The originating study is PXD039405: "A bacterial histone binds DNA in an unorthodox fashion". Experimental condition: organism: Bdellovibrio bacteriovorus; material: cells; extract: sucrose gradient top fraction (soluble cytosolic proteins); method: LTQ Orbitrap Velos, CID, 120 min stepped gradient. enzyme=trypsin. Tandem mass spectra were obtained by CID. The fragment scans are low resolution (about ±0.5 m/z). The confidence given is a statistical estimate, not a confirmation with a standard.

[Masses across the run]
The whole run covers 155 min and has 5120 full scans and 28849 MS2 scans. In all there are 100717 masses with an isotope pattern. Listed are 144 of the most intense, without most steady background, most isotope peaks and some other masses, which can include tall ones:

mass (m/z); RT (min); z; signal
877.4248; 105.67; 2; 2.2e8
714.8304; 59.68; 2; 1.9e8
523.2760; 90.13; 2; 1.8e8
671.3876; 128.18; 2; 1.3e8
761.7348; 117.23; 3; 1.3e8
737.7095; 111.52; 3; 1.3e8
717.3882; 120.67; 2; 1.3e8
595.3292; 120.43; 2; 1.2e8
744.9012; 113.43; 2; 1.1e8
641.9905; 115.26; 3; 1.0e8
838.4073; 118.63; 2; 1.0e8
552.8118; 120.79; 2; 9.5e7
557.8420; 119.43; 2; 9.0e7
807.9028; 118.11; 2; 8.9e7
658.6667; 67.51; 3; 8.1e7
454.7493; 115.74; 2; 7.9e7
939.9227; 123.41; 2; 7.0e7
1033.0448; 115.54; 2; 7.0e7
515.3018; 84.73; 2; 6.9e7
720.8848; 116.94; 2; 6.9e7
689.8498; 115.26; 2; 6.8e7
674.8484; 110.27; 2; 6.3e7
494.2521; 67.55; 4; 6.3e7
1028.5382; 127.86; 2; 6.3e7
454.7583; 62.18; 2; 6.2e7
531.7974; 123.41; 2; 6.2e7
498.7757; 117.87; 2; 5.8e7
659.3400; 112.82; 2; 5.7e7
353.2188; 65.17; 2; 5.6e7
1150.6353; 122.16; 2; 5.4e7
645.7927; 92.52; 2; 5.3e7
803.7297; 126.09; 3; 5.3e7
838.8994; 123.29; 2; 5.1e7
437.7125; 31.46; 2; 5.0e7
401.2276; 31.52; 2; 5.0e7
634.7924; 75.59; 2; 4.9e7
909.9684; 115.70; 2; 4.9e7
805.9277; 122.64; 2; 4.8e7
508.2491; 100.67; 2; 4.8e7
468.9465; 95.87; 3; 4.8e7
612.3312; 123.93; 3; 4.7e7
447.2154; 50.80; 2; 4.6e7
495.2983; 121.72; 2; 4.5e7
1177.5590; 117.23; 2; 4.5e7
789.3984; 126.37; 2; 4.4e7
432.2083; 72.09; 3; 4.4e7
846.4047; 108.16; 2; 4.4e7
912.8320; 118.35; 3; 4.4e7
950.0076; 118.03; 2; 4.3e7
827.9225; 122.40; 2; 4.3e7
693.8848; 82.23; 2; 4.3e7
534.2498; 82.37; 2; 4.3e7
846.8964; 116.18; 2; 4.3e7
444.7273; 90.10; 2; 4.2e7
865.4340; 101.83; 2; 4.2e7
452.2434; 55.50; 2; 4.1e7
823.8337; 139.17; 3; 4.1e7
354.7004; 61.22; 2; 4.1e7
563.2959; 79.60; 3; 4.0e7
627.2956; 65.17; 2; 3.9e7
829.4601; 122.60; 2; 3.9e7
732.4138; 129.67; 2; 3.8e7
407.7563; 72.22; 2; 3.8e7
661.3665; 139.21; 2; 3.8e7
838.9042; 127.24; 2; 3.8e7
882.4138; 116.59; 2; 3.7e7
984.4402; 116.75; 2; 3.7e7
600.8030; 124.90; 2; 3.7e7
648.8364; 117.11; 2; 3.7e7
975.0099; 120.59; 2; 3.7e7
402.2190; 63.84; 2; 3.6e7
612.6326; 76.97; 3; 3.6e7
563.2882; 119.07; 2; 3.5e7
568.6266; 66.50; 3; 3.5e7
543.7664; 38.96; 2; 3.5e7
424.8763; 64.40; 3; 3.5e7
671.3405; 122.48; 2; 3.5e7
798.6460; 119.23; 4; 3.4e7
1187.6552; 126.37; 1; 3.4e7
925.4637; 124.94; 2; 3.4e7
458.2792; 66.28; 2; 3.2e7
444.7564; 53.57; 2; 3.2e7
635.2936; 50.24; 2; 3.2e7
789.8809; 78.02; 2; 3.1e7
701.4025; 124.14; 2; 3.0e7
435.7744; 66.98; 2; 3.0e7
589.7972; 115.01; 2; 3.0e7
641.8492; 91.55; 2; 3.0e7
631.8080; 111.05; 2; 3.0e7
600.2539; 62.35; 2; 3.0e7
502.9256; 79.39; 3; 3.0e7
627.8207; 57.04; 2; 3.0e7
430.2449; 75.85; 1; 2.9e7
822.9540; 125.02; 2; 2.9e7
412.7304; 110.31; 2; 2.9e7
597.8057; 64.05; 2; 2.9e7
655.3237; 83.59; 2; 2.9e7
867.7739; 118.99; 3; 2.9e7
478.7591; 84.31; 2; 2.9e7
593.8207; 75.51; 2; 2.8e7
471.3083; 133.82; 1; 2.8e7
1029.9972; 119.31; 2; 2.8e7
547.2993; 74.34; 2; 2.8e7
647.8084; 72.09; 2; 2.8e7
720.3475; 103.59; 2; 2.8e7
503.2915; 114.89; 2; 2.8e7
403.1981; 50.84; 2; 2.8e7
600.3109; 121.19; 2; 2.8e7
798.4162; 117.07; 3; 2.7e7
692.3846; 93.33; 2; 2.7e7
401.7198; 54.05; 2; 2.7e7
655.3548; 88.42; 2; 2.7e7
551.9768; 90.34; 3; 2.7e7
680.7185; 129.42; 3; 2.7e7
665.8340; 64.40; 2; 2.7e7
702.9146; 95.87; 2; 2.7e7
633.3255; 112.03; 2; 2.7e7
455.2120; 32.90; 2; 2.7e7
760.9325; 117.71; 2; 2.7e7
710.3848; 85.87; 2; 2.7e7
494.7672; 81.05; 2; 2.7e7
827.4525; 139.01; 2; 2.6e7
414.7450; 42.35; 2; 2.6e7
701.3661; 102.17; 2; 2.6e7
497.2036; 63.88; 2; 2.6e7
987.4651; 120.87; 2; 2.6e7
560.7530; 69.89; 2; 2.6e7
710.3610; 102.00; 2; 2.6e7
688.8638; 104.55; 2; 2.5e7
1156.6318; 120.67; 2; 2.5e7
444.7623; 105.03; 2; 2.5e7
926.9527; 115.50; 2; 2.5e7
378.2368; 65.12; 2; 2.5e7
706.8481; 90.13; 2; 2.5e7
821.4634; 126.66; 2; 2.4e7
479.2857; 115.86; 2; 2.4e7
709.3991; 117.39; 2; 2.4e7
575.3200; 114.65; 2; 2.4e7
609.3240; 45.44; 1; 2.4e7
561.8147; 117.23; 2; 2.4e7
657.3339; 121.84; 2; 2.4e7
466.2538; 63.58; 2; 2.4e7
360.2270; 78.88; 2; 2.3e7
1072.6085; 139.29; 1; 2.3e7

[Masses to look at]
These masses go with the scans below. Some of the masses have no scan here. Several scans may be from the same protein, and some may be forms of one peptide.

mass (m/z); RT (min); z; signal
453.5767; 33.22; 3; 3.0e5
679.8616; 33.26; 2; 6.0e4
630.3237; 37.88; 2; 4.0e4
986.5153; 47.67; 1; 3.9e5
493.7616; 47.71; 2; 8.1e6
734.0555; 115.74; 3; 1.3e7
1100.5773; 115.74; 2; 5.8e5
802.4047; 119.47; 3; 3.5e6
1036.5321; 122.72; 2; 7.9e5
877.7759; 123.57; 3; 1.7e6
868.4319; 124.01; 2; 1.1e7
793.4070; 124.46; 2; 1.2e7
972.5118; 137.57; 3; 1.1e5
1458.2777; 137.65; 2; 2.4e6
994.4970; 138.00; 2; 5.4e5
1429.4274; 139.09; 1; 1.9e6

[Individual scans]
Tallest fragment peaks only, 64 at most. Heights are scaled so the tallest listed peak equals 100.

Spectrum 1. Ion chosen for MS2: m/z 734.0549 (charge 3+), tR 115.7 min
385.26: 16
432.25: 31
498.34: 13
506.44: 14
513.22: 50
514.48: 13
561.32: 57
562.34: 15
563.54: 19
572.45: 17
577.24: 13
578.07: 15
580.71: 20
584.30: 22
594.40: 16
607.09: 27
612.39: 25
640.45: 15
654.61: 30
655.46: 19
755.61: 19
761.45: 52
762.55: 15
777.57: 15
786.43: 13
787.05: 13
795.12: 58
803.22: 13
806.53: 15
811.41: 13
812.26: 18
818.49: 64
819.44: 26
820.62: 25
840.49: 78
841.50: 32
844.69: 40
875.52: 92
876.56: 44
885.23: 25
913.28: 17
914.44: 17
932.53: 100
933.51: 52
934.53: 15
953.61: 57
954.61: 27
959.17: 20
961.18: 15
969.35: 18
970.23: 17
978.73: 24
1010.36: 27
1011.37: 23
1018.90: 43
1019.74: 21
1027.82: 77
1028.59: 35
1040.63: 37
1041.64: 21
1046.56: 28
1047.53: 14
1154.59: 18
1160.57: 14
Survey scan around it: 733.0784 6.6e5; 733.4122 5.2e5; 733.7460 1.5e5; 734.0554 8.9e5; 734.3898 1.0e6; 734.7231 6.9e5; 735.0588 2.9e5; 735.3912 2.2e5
Fragment assignments: 432.25 [y4]; 561.32 [y5 +E]; 761.45 [y7 +SL]; 818.49 [y8 +G]; 875.52 [y9 +G]; 932.53 [y10 +G]; 1046.56 [y11 +N]; 1160.57 [y12 +N]; 795.12 [y16++]; 844.69 [y17++ +V]; 513.22 [b5]; 612.39 [b6 +V]; 840.49 [b8 +LD]; 953.61 [b9 +L]; 1040.63 [b10 +S]; 1154.59 [b11 +N]; 578.07 [b11++]; 885.23 [b18++]; 1027.82 [b21++ +DAV]; 594.40 [b6-H2O]; 562.34 [y5 isotope]; 762.55 [y7 isotope]; 819.44 [y8 isotope]; 841.50 [b8 isotope]; 876.56 [y9 isotope]; 933.51 [y10 isotope]; 954.61 [b9 isotope]; 1041.64 [b10 isotope]; 1047.53 [y11 isotope]
Sequence: KVDGLVLDLSNNGGGSLEDAVK
Confidence: high, 99%

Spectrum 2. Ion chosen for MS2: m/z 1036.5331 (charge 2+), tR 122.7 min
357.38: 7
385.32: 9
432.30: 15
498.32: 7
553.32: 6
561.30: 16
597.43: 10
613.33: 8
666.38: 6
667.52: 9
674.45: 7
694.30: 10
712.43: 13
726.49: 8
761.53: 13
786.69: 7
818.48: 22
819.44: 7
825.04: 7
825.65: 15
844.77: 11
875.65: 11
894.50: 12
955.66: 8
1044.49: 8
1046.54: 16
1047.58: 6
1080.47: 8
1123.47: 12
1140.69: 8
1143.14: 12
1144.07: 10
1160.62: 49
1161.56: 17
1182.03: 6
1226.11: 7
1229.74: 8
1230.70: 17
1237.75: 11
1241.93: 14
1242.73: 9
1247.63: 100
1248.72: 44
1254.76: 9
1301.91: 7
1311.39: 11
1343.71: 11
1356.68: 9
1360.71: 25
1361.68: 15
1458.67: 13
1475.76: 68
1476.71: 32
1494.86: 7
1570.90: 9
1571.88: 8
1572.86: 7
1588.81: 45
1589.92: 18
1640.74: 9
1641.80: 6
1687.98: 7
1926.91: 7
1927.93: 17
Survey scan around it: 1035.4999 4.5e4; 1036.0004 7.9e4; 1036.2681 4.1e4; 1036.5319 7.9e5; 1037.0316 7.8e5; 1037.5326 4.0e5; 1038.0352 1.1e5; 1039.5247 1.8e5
Relative to scan 1, the neutral mass is about 128.09 Da lighter. Shared peaks include scan 1's y4, y5, y7, y8, y9, y11, y12 and y17++. Shifted by that mass: scan 1's b5 to 385.32 (b4 here), b8 to 712.43 (b7 here), b9 to 825.65 (b8 here).
Fragment assignments: 432.30 [y4]; 561.30 [y5 +E]; 674.45 [y6 +L]; 761.53 [y7 +S]; 818.48 [y8 +G]; 875.65 [y9 +G]; 1046.54 [y11 +NG]; 1160.62 [y12 +N]; 1247.63 [y13 +S]; 1360.71 [y14 +L]; 1475.76 [y15 +D]; 1588.81 [y16 +L]; 1687.98 [y17 +V]; 844.77 [y17++]; 385.32 [b4]; 597.43 [b6 +VL]; 712.43 [b7 +D]; 825.65 [b8 +L]; 1140.69 [b11 +SNN]; 1254.76 [b13 +GG]; 1640.74 [b17]; 1229.74 [y13-H2O]; 1230.70 [y13-NH3]; 1343.71 [y14-NH3]; 1458.67 [y15-NH3]; 1570.90 [y16-H2O]; 694.30 [b7-H2O]; 894.50 [b9-H2O]; 1237.75 [b13-NH3]; 1494.86 [b16-NH3]; 357.38 [a4]; 819.44 [y8 isotope]; 1047.58 [y11 isotope]; 1161.56 [y12 isotope]; 1248.72 [y13 isotope]; 1361.68 [y14 isotope]; 1476.71 [y15 isotope]; 1571.88 [y16-H2O isotope]; 1589.92 [y16 isotope]; 1641.80 [b17 isotope]
Sequence: VDGLVLDLSNNGGGSLEDAVK
Confidence: high, 99%

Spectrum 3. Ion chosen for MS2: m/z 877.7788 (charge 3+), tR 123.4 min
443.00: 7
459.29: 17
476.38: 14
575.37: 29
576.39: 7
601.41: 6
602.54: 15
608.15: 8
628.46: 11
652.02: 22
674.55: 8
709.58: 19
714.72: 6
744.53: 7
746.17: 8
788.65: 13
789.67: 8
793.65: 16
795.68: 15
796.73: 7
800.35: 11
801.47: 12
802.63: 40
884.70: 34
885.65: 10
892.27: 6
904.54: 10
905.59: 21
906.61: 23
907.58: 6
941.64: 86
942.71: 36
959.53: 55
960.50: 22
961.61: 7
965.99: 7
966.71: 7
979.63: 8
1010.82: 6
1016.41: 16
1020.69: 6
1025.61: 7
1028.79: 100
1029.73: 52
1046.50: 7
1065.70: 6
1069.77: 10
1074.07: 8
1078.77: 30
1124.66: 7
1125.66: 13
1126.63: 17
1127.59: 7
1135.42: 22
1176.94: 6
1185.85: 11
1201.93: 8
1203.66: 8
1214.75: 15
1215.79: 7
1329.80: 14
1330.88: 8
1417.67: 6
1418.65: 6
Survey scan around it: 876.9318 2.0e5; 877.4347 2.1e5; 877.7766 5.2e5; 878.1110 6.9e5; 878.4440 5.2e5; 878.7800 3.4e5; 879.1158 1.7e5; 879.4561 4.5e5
Fragment assignments: 476.38 [y4]; 575.37 [y5 +V]; 674.55 [y6 +V]; 884.70 [y8 +PL]; 443.00 [y8++]; 941.64 [y9 +G]; 1028.79 [y10 +S]; 1214.75 [y11 +W]; 608.15 [y11++]; 1329.80 [y12 +D]; 788.65 [y14++ +M[Oxidation]V]; 628.46 [b6]; 959.53 [b9 +DTD]; 1203.66 [b11 +PM[Oxidation]]; 602.54 [b11++]; 652.02 [b12++ +V]; 1417.67 [b13 +D]; 709.58 [b13++]; 802.63 [b14++ +W]; 979.63 [b18++]; 1078.77 [b20++ +VV]; 1135.42 [b21++ +L]; 1185.85 [b22++ +T]; 459.29 [y4-NH3]; 793.65 [b14-H2O++]; 1069.77 [b20-H2O++]; 576.39 [y5 isotope]; 885.65 [y8 isotope]; 942.71 [y9 isotope]; 960.50 [b9 isotope]; 1029.73 [y10 isotope]; 1215.79 [y11 isotope]; 1330.88 [y12 isotope]; 1418.65 [b13 isotope]
Sequence: AESALRDTDPM[Oxidation]VDWSGPLVVLTSR
Confidence: high, 99%

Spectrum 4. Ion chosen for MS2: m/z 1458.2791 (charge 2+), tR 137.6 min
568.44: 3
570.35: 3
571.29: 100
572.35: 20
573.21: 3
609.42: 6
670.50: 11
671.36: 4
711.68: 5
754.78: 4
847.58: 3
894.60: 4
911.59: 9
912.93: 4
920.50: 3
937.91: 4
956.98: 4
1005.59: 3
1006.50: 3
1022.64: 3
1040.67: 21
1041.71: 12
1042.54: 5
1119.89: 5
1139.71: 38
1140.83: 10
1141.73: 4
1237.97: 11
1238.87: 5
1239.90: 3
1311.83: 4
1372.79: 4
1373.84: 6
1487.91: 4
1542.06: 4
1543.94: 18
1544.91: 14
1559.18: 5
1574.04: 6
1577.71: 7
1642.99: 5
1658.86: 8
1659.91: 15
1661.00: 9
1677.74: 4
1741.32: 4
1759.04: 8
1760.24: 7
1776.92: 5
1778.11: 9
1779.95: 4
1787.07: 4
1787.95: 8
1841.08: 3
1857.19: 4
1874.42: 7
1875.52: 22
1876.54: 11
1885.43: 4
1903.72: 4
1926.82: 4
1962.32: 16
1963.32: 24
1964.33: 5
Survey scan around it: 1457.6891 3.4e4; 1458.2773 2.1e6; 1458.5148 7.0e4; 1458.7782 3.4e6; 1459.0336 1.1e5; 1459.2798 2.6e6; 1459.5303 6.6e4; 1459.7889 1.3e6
Fragment assignments: 571.29 [y7]; 911.59 [y10 +QLV]; 1040.67 [y11 +E]; 1139.71 [y12 +V]; 1543.94 [y16]; 1658.86 [y17 +D]; 1787.07 [y18 +Q]; 1372.79 [b14]; 1776.92 [b18]; 894.60 [y10-NH3]; 1022.64 [y11-H2O]; 1659.91 [b17-H2O]; 1759.04 [b18-H2O]; 670.50 [y8 or b7]; 572.35 [y7 isotope]; 1041.71 [y11 isotope]; 1140.83 [y12 isotope]; 1544.91 [y16 isotope]; 1661.00 [b17-H2O isotope]
Sequence: LSLEGIGATLSSQDGFTVVEQLVPGGAAAK
Confidence: fairly high, 90%

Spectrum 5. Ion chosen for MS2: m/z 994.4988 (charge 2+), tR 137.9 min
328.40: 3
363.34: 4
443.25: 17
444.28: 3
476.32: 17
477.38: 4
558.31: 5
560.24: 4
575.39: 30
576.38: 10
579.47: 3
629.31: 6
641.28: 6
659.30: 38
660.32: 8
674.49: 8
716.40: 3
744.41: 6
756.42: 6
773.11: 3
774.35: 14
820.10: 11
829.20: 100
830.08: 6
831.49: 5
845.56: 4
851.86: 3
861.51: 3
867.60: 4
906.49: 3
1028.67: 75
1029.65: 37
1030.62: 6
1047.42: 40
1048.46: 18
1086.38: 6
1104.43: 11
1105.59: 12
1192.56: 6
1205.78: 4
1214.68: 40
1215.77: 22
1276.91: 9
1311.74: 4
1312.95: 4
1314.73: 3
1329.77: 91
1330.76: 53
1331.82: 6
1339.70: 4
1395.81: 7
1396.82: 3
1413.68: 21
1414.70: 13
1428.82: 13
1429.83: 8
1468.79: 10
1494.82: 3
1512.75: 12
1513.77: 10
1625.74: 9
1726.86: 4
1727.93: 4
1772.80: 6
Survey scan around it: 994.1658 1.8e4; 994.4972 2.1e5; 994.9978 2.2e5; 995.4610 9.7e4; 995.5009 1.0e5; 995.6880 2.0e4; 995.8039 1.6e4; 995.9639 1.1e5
Against scan 3, the neutral mass is about 643.33 Da lighter. The peaks in common include that scan's y4, y5, y6, y10, y11 and y12. Shifted by that mass: that scan's b11 to 560.24 (b5 here), b13 to 774.35 (b7 here).
Fragment assignments: 363.34 [y3 +TSR]; 476.32 [y4 +L]; 575.39 [y5 +V]; 674.49 [y6 +V]; 1028.67 [y10]; 1214.68 [y11 +W]; 1329.77 [y12 +D]; 1428.82 [y13 +V]; 829.20 [y15++ +PM]; 560.24 [b5]; 659.30 [b6 +V]; 774.35 [b7 +D]; 1047.42 [b9 +WS]; 1104.43 [b10 +G]; 1314.73 [b12 +PL]; 1413.68 [b13 +V]; 1512.75 [b14 +V]; 1625.74 [b15 +L]; 1726.86 [b16 +T]; 558.31 [y5-NH3]; 867.60 [y8-NH3]; 1311.74 [y12-H2O]; 820.10 [y15-H2O++]; 641.28 [b6-H2O]; 756.42 [b7-H2O]; 1086.38 [b10-H2O]; 1395.81 [b13-H2O]; 1494.82 [b14-H2O]; 477.38 [y4 isotope]; 576.38 [y5 isotope]; 660.32 [b6 isotope]; 1029.65 [y10 isotope]; 1048.46 [b9 isotope]; 1215.77 [y11 isotope]; 1330.76 [y12 isotope]; 1396.82 [b13-H2O isotope]; 1414.70 [b13 isotope]; 1429.83 [y13 isotope]; 1513.77 [b14 isotope]; 1727.93 [b16 isotope]
Sequence: DTDPMVDWSGPLVVLTSR
Confidence: high, 99%

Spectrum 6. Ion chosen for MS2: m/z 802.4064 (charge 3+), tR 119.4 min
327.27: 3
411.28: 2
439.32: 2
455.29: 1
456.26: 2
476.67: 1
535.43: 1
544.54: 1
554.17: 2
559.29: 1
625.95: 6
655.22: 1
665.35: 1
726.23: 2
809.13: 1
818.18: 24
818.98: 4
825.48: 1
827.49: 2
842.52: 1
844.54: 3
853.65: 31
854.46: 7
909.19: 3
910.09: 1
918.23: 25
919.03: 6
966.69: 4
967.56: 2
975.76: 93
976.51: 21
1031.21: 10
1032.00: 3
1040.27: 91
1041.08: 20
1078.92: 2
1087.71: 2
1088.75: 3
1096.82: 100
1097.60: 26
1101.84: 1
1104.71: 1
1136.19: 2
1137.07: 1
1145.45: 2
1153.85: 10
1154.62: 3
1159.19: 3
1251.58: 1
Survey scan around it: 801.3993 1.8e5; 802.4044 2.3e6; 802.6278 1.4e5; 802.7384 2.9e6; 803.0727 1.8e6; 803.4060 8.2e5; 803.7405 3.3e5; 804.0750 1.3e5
Fragment assignments: 844.54 [y7]; 625.95 [y10++ +YQD]; 818.18 [y14++]; 853.65 [y15++ +A]; 918.23 [y16++ +E]; 975.76 [y17++ +D]; 1040.27 [y18++ +E]; 1096.82 [y19++ +L]; 1153.85 [y20++ +N]; 327.27 [b3 +VNL]; 827.49 [y7-NH3]; 909.19 [y16-H2O++]; 966.69 [y17-H2O++]; 1031.21 [y18-H2O++]
Sequence: VNLEDEAASIIYQDREINGQK
Confidence: high, 99%

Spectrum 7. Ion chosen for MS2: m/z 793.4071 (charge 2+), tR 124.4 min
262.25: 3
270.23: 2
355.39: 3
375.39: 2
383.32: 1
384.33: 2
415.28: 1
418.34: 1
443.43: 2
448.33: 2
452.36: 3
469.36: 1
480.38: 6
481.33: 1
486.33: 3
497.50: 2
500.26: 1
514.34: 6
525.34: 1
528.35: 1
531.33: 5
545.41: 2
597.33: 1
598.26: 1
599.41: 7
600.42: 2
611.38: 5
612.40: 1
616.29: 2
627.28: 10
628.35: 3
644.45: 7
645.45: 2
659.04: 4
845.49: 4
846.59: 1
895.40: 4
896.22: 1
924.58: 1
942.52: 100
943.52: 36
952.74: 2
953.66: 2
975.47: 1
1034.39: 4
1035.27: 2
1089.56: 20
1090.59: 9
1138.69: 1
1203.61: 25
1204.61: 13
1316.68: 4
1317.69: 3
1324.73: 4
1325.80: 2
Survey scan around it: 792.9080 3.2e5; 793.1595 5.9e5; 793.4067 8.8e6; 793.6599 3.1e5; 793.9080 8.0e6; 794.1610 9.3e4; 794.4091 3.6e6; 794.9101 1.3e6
Fragment assignments: 262.25 [y2 +SR]; 611.38 [y5 +YAD]; 845.49 [y7 +SF]; 942.52 [y8 +P]; 1089.56 [y9 +F]; 545.41 [y9++]; 1203.61 [y10 +N]; 1316.68 [y11 +I]; 659.04 [y11++]; 270.23 [b3 +IGV]; 497.50 [b5 +IN]; 644.45 [b6 +F]; 1138.69 [b10]; 1324.73 [b12 +AD]; 480.38 [b5-NH3]; 627.28 [b6-NH3]; 355.39 [a4]; 481.33 [b5-NH3 isotope]; 612.40 [y5 isotope]; 628.35 [b6-NH3 isotope]; 645.45 [b6 isotope]; 846.59 [y7 isotope]; 943.52 [y8 isotope]; 1090.59 [y9 isotope]; 1204.61 [y10 isotope]; 1317.69 [y11 isotope]; 1325.80 [b12 isotope]
Sequence: IGVINFPSFYADSR
Confidence: high, 99%

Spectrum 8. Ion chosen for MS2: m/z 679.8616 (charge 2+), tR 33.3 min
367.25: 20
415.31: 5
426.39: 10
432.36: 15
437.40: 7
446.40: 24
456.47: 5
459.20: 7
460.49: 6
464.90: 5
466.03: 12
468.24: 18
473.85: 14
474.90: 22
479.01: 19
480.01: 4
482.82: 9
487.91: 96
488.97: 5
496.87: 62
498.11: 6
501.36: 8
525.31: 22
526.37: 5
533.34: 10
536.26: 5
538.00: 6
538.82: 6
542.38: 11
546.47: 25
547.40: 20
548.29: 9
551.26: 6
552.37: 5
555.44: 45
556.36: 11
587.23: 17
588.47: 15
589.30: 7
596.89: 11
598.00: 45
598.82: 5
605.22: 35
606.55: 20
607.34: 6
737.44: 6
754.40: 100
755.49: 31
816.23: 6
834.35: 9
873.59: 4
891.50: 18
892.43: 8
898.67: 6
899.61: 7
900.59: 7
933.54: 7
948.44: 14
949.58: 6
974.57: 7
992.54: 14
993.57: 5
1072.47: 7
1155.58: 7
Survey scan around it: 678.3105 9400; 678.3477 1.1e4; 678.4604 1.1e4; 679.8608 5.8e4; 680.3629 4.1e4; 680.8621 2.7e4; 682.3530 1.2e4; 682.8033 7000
Fragment assignments: 367.25 [y3 +YGK]; 468.24 [y4 +T]; 605.22 [y5 +H]; 834.35 [y8 +GGD]; 933.54 [y9 +V]; 426.39 [b4]; 525.31 [b5 +V]; 754.40 [b8 +GGD]; 891.50 [b9 +H]; 446.40 [b9++]; 992.54 [b10 +T]; 496.87 [b10++]; 1155.58 [b11 +Y]; 587.23 [y5-H2O]; 737.44 [b8-NH3]; 873.59 [b9-H2O]; 974.57 [b10-H2O]; 526.37 [b5 isotope]; 755.49 [b8 isotope]; 892.43 [b9 isotope]; 993.57 [b10 isotope]
Sequence: RAVVVGGDHTYGK
Confidence: high, 99%

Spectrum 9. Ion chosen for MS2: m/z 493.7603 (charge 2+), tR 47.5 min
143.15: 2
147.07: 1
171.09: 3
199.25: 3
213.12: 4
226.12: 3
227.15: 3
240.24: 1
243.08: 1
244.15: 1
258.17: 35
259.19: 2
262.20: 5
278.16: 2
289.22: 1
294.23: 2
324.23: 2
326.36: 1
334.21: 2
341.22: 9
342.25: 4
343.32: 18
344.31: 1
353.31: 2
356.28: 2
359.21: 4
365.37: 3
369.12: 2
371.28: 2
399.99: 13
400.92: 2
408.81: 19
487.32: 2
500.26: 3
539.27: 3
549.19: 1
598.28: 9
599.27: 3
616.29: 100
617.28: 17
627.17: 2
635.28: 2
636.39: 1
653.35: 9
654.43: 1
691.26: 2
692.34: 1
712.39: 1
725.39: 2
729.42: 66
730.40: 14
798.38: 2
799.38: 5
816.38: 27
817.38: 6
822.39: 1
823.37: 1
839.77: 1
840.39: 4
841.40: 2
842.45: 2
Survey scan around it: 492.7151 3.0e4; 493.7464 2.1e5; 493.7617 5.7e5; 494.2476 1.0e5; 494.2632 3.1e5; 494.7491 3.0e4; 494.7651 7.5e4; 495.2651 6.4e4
Fragment assignments: 262.20 [y2 +DK]; 616.29 [y5 +EPQ]; 729.42 [y6 +I]; 365.37 [y6++]; 842.45 [y7 +L]; 258.17 [b3 +SGL]; 500.26 [b5 +IE]; 840.39 [b8 +PQD]; 598.28 [y5-H2O]; 343.32 [a4]; 617.28 [y5 isotope]; 730.40 [y6 isotope]; 841.40 [b8 isotope]
Sequence: SGLIEPQDK
Confidence: high, 99%

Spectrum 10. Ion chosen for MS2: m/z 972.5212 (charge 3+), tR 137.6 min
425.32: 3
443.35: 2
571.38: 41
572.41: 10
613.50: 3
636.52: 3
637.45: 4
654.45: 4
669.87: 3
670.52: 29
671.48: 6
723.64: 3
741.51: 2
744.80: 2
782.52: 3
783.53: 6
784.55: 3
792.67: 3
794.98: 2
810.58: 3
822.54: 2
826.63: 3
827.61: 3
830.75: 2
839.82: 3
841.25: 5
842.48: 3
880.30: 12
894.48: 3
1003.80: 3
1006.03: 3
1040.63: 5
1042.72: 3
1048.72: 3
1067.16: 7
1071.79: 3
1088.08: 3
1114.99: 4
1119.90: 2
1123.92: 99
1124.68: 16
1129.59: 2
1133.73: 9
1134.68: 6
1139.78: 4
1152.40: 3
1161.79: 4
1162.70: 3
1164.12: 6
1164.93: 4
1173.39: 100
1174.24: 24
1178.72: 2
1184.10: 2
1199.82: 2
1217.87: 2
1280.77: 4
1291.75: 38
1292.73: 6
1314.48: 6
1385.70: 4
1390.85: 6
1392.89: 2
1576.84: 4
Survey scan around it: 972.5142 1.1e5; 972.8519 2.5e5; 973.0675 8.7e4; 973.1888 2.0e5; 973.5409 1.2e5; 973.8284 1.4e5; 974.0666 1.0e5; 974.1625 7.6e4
Same neutral mass as scan 4, in a different charge state and at about the same time. The peaks in common include scan 4's y7, y11 and y12.
Fragment assignments: 571.38 [y7]; 783.53 [y9 +LV]; 1040.63 [y11 +EQ]; 1139.78 [y12 +V]; 1088.08 [y22++]; 443.35 [b4]; 613.50 [b6 +GI]; 741.51 [b8 +GA]; 1042.72 [b11 +TLS]; 1129.59 [b12 +S]; 1576.84 [b16]; 1067.16 [b21++]; 1173.39 [b23++ +LV]; 425.32 [b4-H2O]; 880.30 [b18-H2O++]; 670.52 [y8 or b7]; 1123.92 [y23++ or b22++]; 572.41 [y7 isotope]; 784.55 [y9 isotope]
Sequence: LSLEGIGATLSSQDGFTVVEQLVPGGAAAK
Confidence: fairly high, 90%

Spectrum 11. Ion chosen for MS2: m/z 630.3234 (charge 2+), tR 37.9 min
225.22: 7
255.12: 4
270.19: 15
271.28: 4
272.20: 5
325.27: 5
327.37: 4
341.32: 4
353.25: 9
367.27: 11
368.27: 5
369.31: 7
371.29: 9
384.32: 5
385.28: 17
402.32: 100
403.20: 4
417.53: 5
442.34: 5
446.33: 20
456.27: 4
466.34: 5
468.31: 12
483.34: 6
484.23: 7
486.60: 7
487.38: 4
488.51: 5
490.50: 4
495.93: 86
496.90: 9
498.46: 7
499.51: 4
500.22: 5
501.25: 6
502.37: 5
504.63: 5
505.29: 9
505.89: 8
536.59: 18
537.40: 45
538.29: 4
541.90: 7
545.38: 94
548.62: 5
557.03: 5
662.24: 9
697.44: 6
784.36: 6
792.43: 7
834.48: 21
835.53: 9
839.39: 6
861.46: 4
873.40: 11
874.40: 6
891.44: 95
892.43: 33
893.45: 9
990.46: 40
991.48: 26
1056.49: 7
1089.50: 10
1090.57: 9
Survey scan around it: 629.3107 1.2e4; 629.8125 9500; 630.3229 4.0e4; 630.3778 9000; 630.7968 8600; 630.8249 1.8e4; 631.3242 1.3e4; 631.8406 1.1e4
Compared with scan 8, the neutral mass is about 99.08 Da lighter. The peaks in common include that scan's y3 and y4. Moved by the same mass: scan 8's b9 to 792.43 (b8 here), b11 to 1056.49 (b10 here), y9 to 834.48 (y7 here).
Fragment assignments: 367.27 [y3 +YGK]; 468.31 [y4 +T]; 662.24 [y5 +H[Carbamidomethyl]]; 834.48 [y7 +GD]; 891.44 [y8 +G]; 446.33 [y8++]; 990.46 [y9 +V]; 495.93 [y9++]; 1089.50 [y10 +V]; 545.38 [y10++]; 270.19 [b3 +AVV]; 369.31 [b4 +V]; 483.34 [b6 +GG]; 792.43 [b8 +DH[Carbamidomethyl]]; 1056.49 [b10 +TY]; 873.40 [y8-H2O]; 341.32 [a4]; 835.53 [y7 isotope]; 892.43 [y8 isotope]; 991.48 [y9 isotope]
Sequence: AVVVGGDH[Carbamidomethyl]TYGK
Confidence: medium, 70%

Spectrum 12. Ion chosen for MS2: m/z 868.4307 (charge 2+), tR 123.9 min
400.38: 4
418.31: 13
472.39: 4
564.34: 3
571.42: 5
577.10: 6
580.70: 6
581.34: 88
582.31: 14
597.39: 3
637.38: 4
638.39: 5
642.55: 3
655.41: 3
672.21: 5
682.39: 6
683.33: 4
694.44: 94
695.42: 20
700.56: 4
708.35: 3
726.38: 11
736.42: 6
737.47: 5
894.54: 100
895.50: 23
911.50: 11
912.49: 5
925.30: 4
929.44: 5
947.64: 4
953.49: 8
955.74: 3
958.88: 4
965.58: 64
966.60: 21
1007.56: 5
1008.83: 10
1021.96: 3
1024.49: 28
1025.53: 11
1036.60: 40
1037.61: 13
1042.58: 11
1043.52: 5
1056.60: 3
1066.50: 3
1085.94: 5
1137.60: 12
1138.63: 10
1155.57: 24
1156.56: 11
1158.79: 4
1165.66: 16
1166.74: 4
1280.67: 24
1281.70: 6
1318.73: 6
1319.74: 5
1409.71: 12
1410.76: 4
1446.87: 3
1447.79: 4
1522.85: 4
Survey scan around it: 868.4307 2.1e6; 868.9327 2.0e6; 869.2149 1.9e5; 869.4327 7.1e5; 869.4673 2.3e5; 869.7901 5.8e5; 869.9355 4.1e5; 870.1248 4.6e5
Fragment assignments: 418.31 [y3 +QDR]; 581.34 [y4 +Y]; 694.44 [y5 +I]; 894.54 [y7 +SI]; 965.58 [y8 +A]; 1036.60 [y9 +A]; 1165.66 [y10 +E]; 1280.67 [y11 +D]; 1409.71 [y12 +E]; 1522.85 [y13 +L]; 571.42 [b5]; 929.44 [b9]; 1042.58 [b10 +I]; 1155.57 [b11 +I]; 1318.73 [b12 +Y]; 1446.87 [b13 +Q]; 564.34 [y4-NH3]; 947.64 [y8-H2O]; 682.39 [b6-H2O]; 911.50 [b9-H2O]; 1024.49 [b10-H2O]; 1137.60 [b11-H2O]; 582.31 [y4 isotope]; 695.42 [y5 isotope]; 895.50 [y7 isotope]; 966.60 [y8 isotope]; 1037.61 [y9 isotope]; 1043.52 [b10 isotope]; 1156.56 [b11 isotope]; 1166.74 [y10 isotope]; 1281.70 [y11 isotope]; 1319.74 [b12 isotope]; 1410.76 [y12 isotope]
Sequence: VNLEDEAASIIYQDR
Confidence: high, 99%

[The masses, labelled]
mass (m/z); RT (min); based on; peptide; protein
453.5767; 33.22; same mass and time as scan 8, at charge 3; RAVVVGGDHTYGK; prc
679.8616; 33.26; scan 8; RAVVVGGDHTYGK; prc
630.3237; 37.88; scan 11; AVVVGGDH[Carbamidomethyl]TYGK (uncertain); prc, if the peptide is right
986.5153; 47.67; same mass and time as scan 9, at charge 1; SGLIEPQDK; prc
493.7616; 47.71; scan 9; SGLIEPQDK; prc
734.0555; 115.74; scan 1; KVDGLVLDLSNNGGGSLEDAVK; prc
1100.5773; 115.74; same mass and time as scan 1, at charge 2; KVDGLVLDLSNNGGGSLEDAVK; prc
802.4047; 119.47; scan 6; VNLEDEAASIIYQDREINGQK; prc
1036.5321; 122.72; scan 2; VDGLVLDLSNNGGGSLEDAVK; prc
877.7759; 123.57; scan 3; AESALRDTDPM[Oxidation]VDWSGPLVVLTSR; prc
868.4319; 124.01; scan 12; VNLEDEAASIIYQDR; prc
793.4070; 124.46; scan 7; IGVINFPSFYADSR; prc
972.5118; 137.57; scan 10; LSLEGIGATLSSQDGFTVVEQLVPGGAAAK; prc
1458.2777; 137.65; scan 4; LSLEGIGATLSSQDGFTVVEQLVPGGAAAK; prc
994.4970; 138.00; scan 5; DTDPMVDWSGPLVVLTSR; prc
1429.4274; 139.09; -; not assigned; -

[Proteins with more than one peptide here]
- Scans 1, 2, 3, 4, 5, 6, 7, 8, 9, 10 and 12: 10 peptides of Tail-specific protease (prc, Q6MP94). These scans cover residues 234-272, 330-350, 353-366, 387-408, 430-453 and 471-483 of its 673 residues. Scan 11 may belong here too.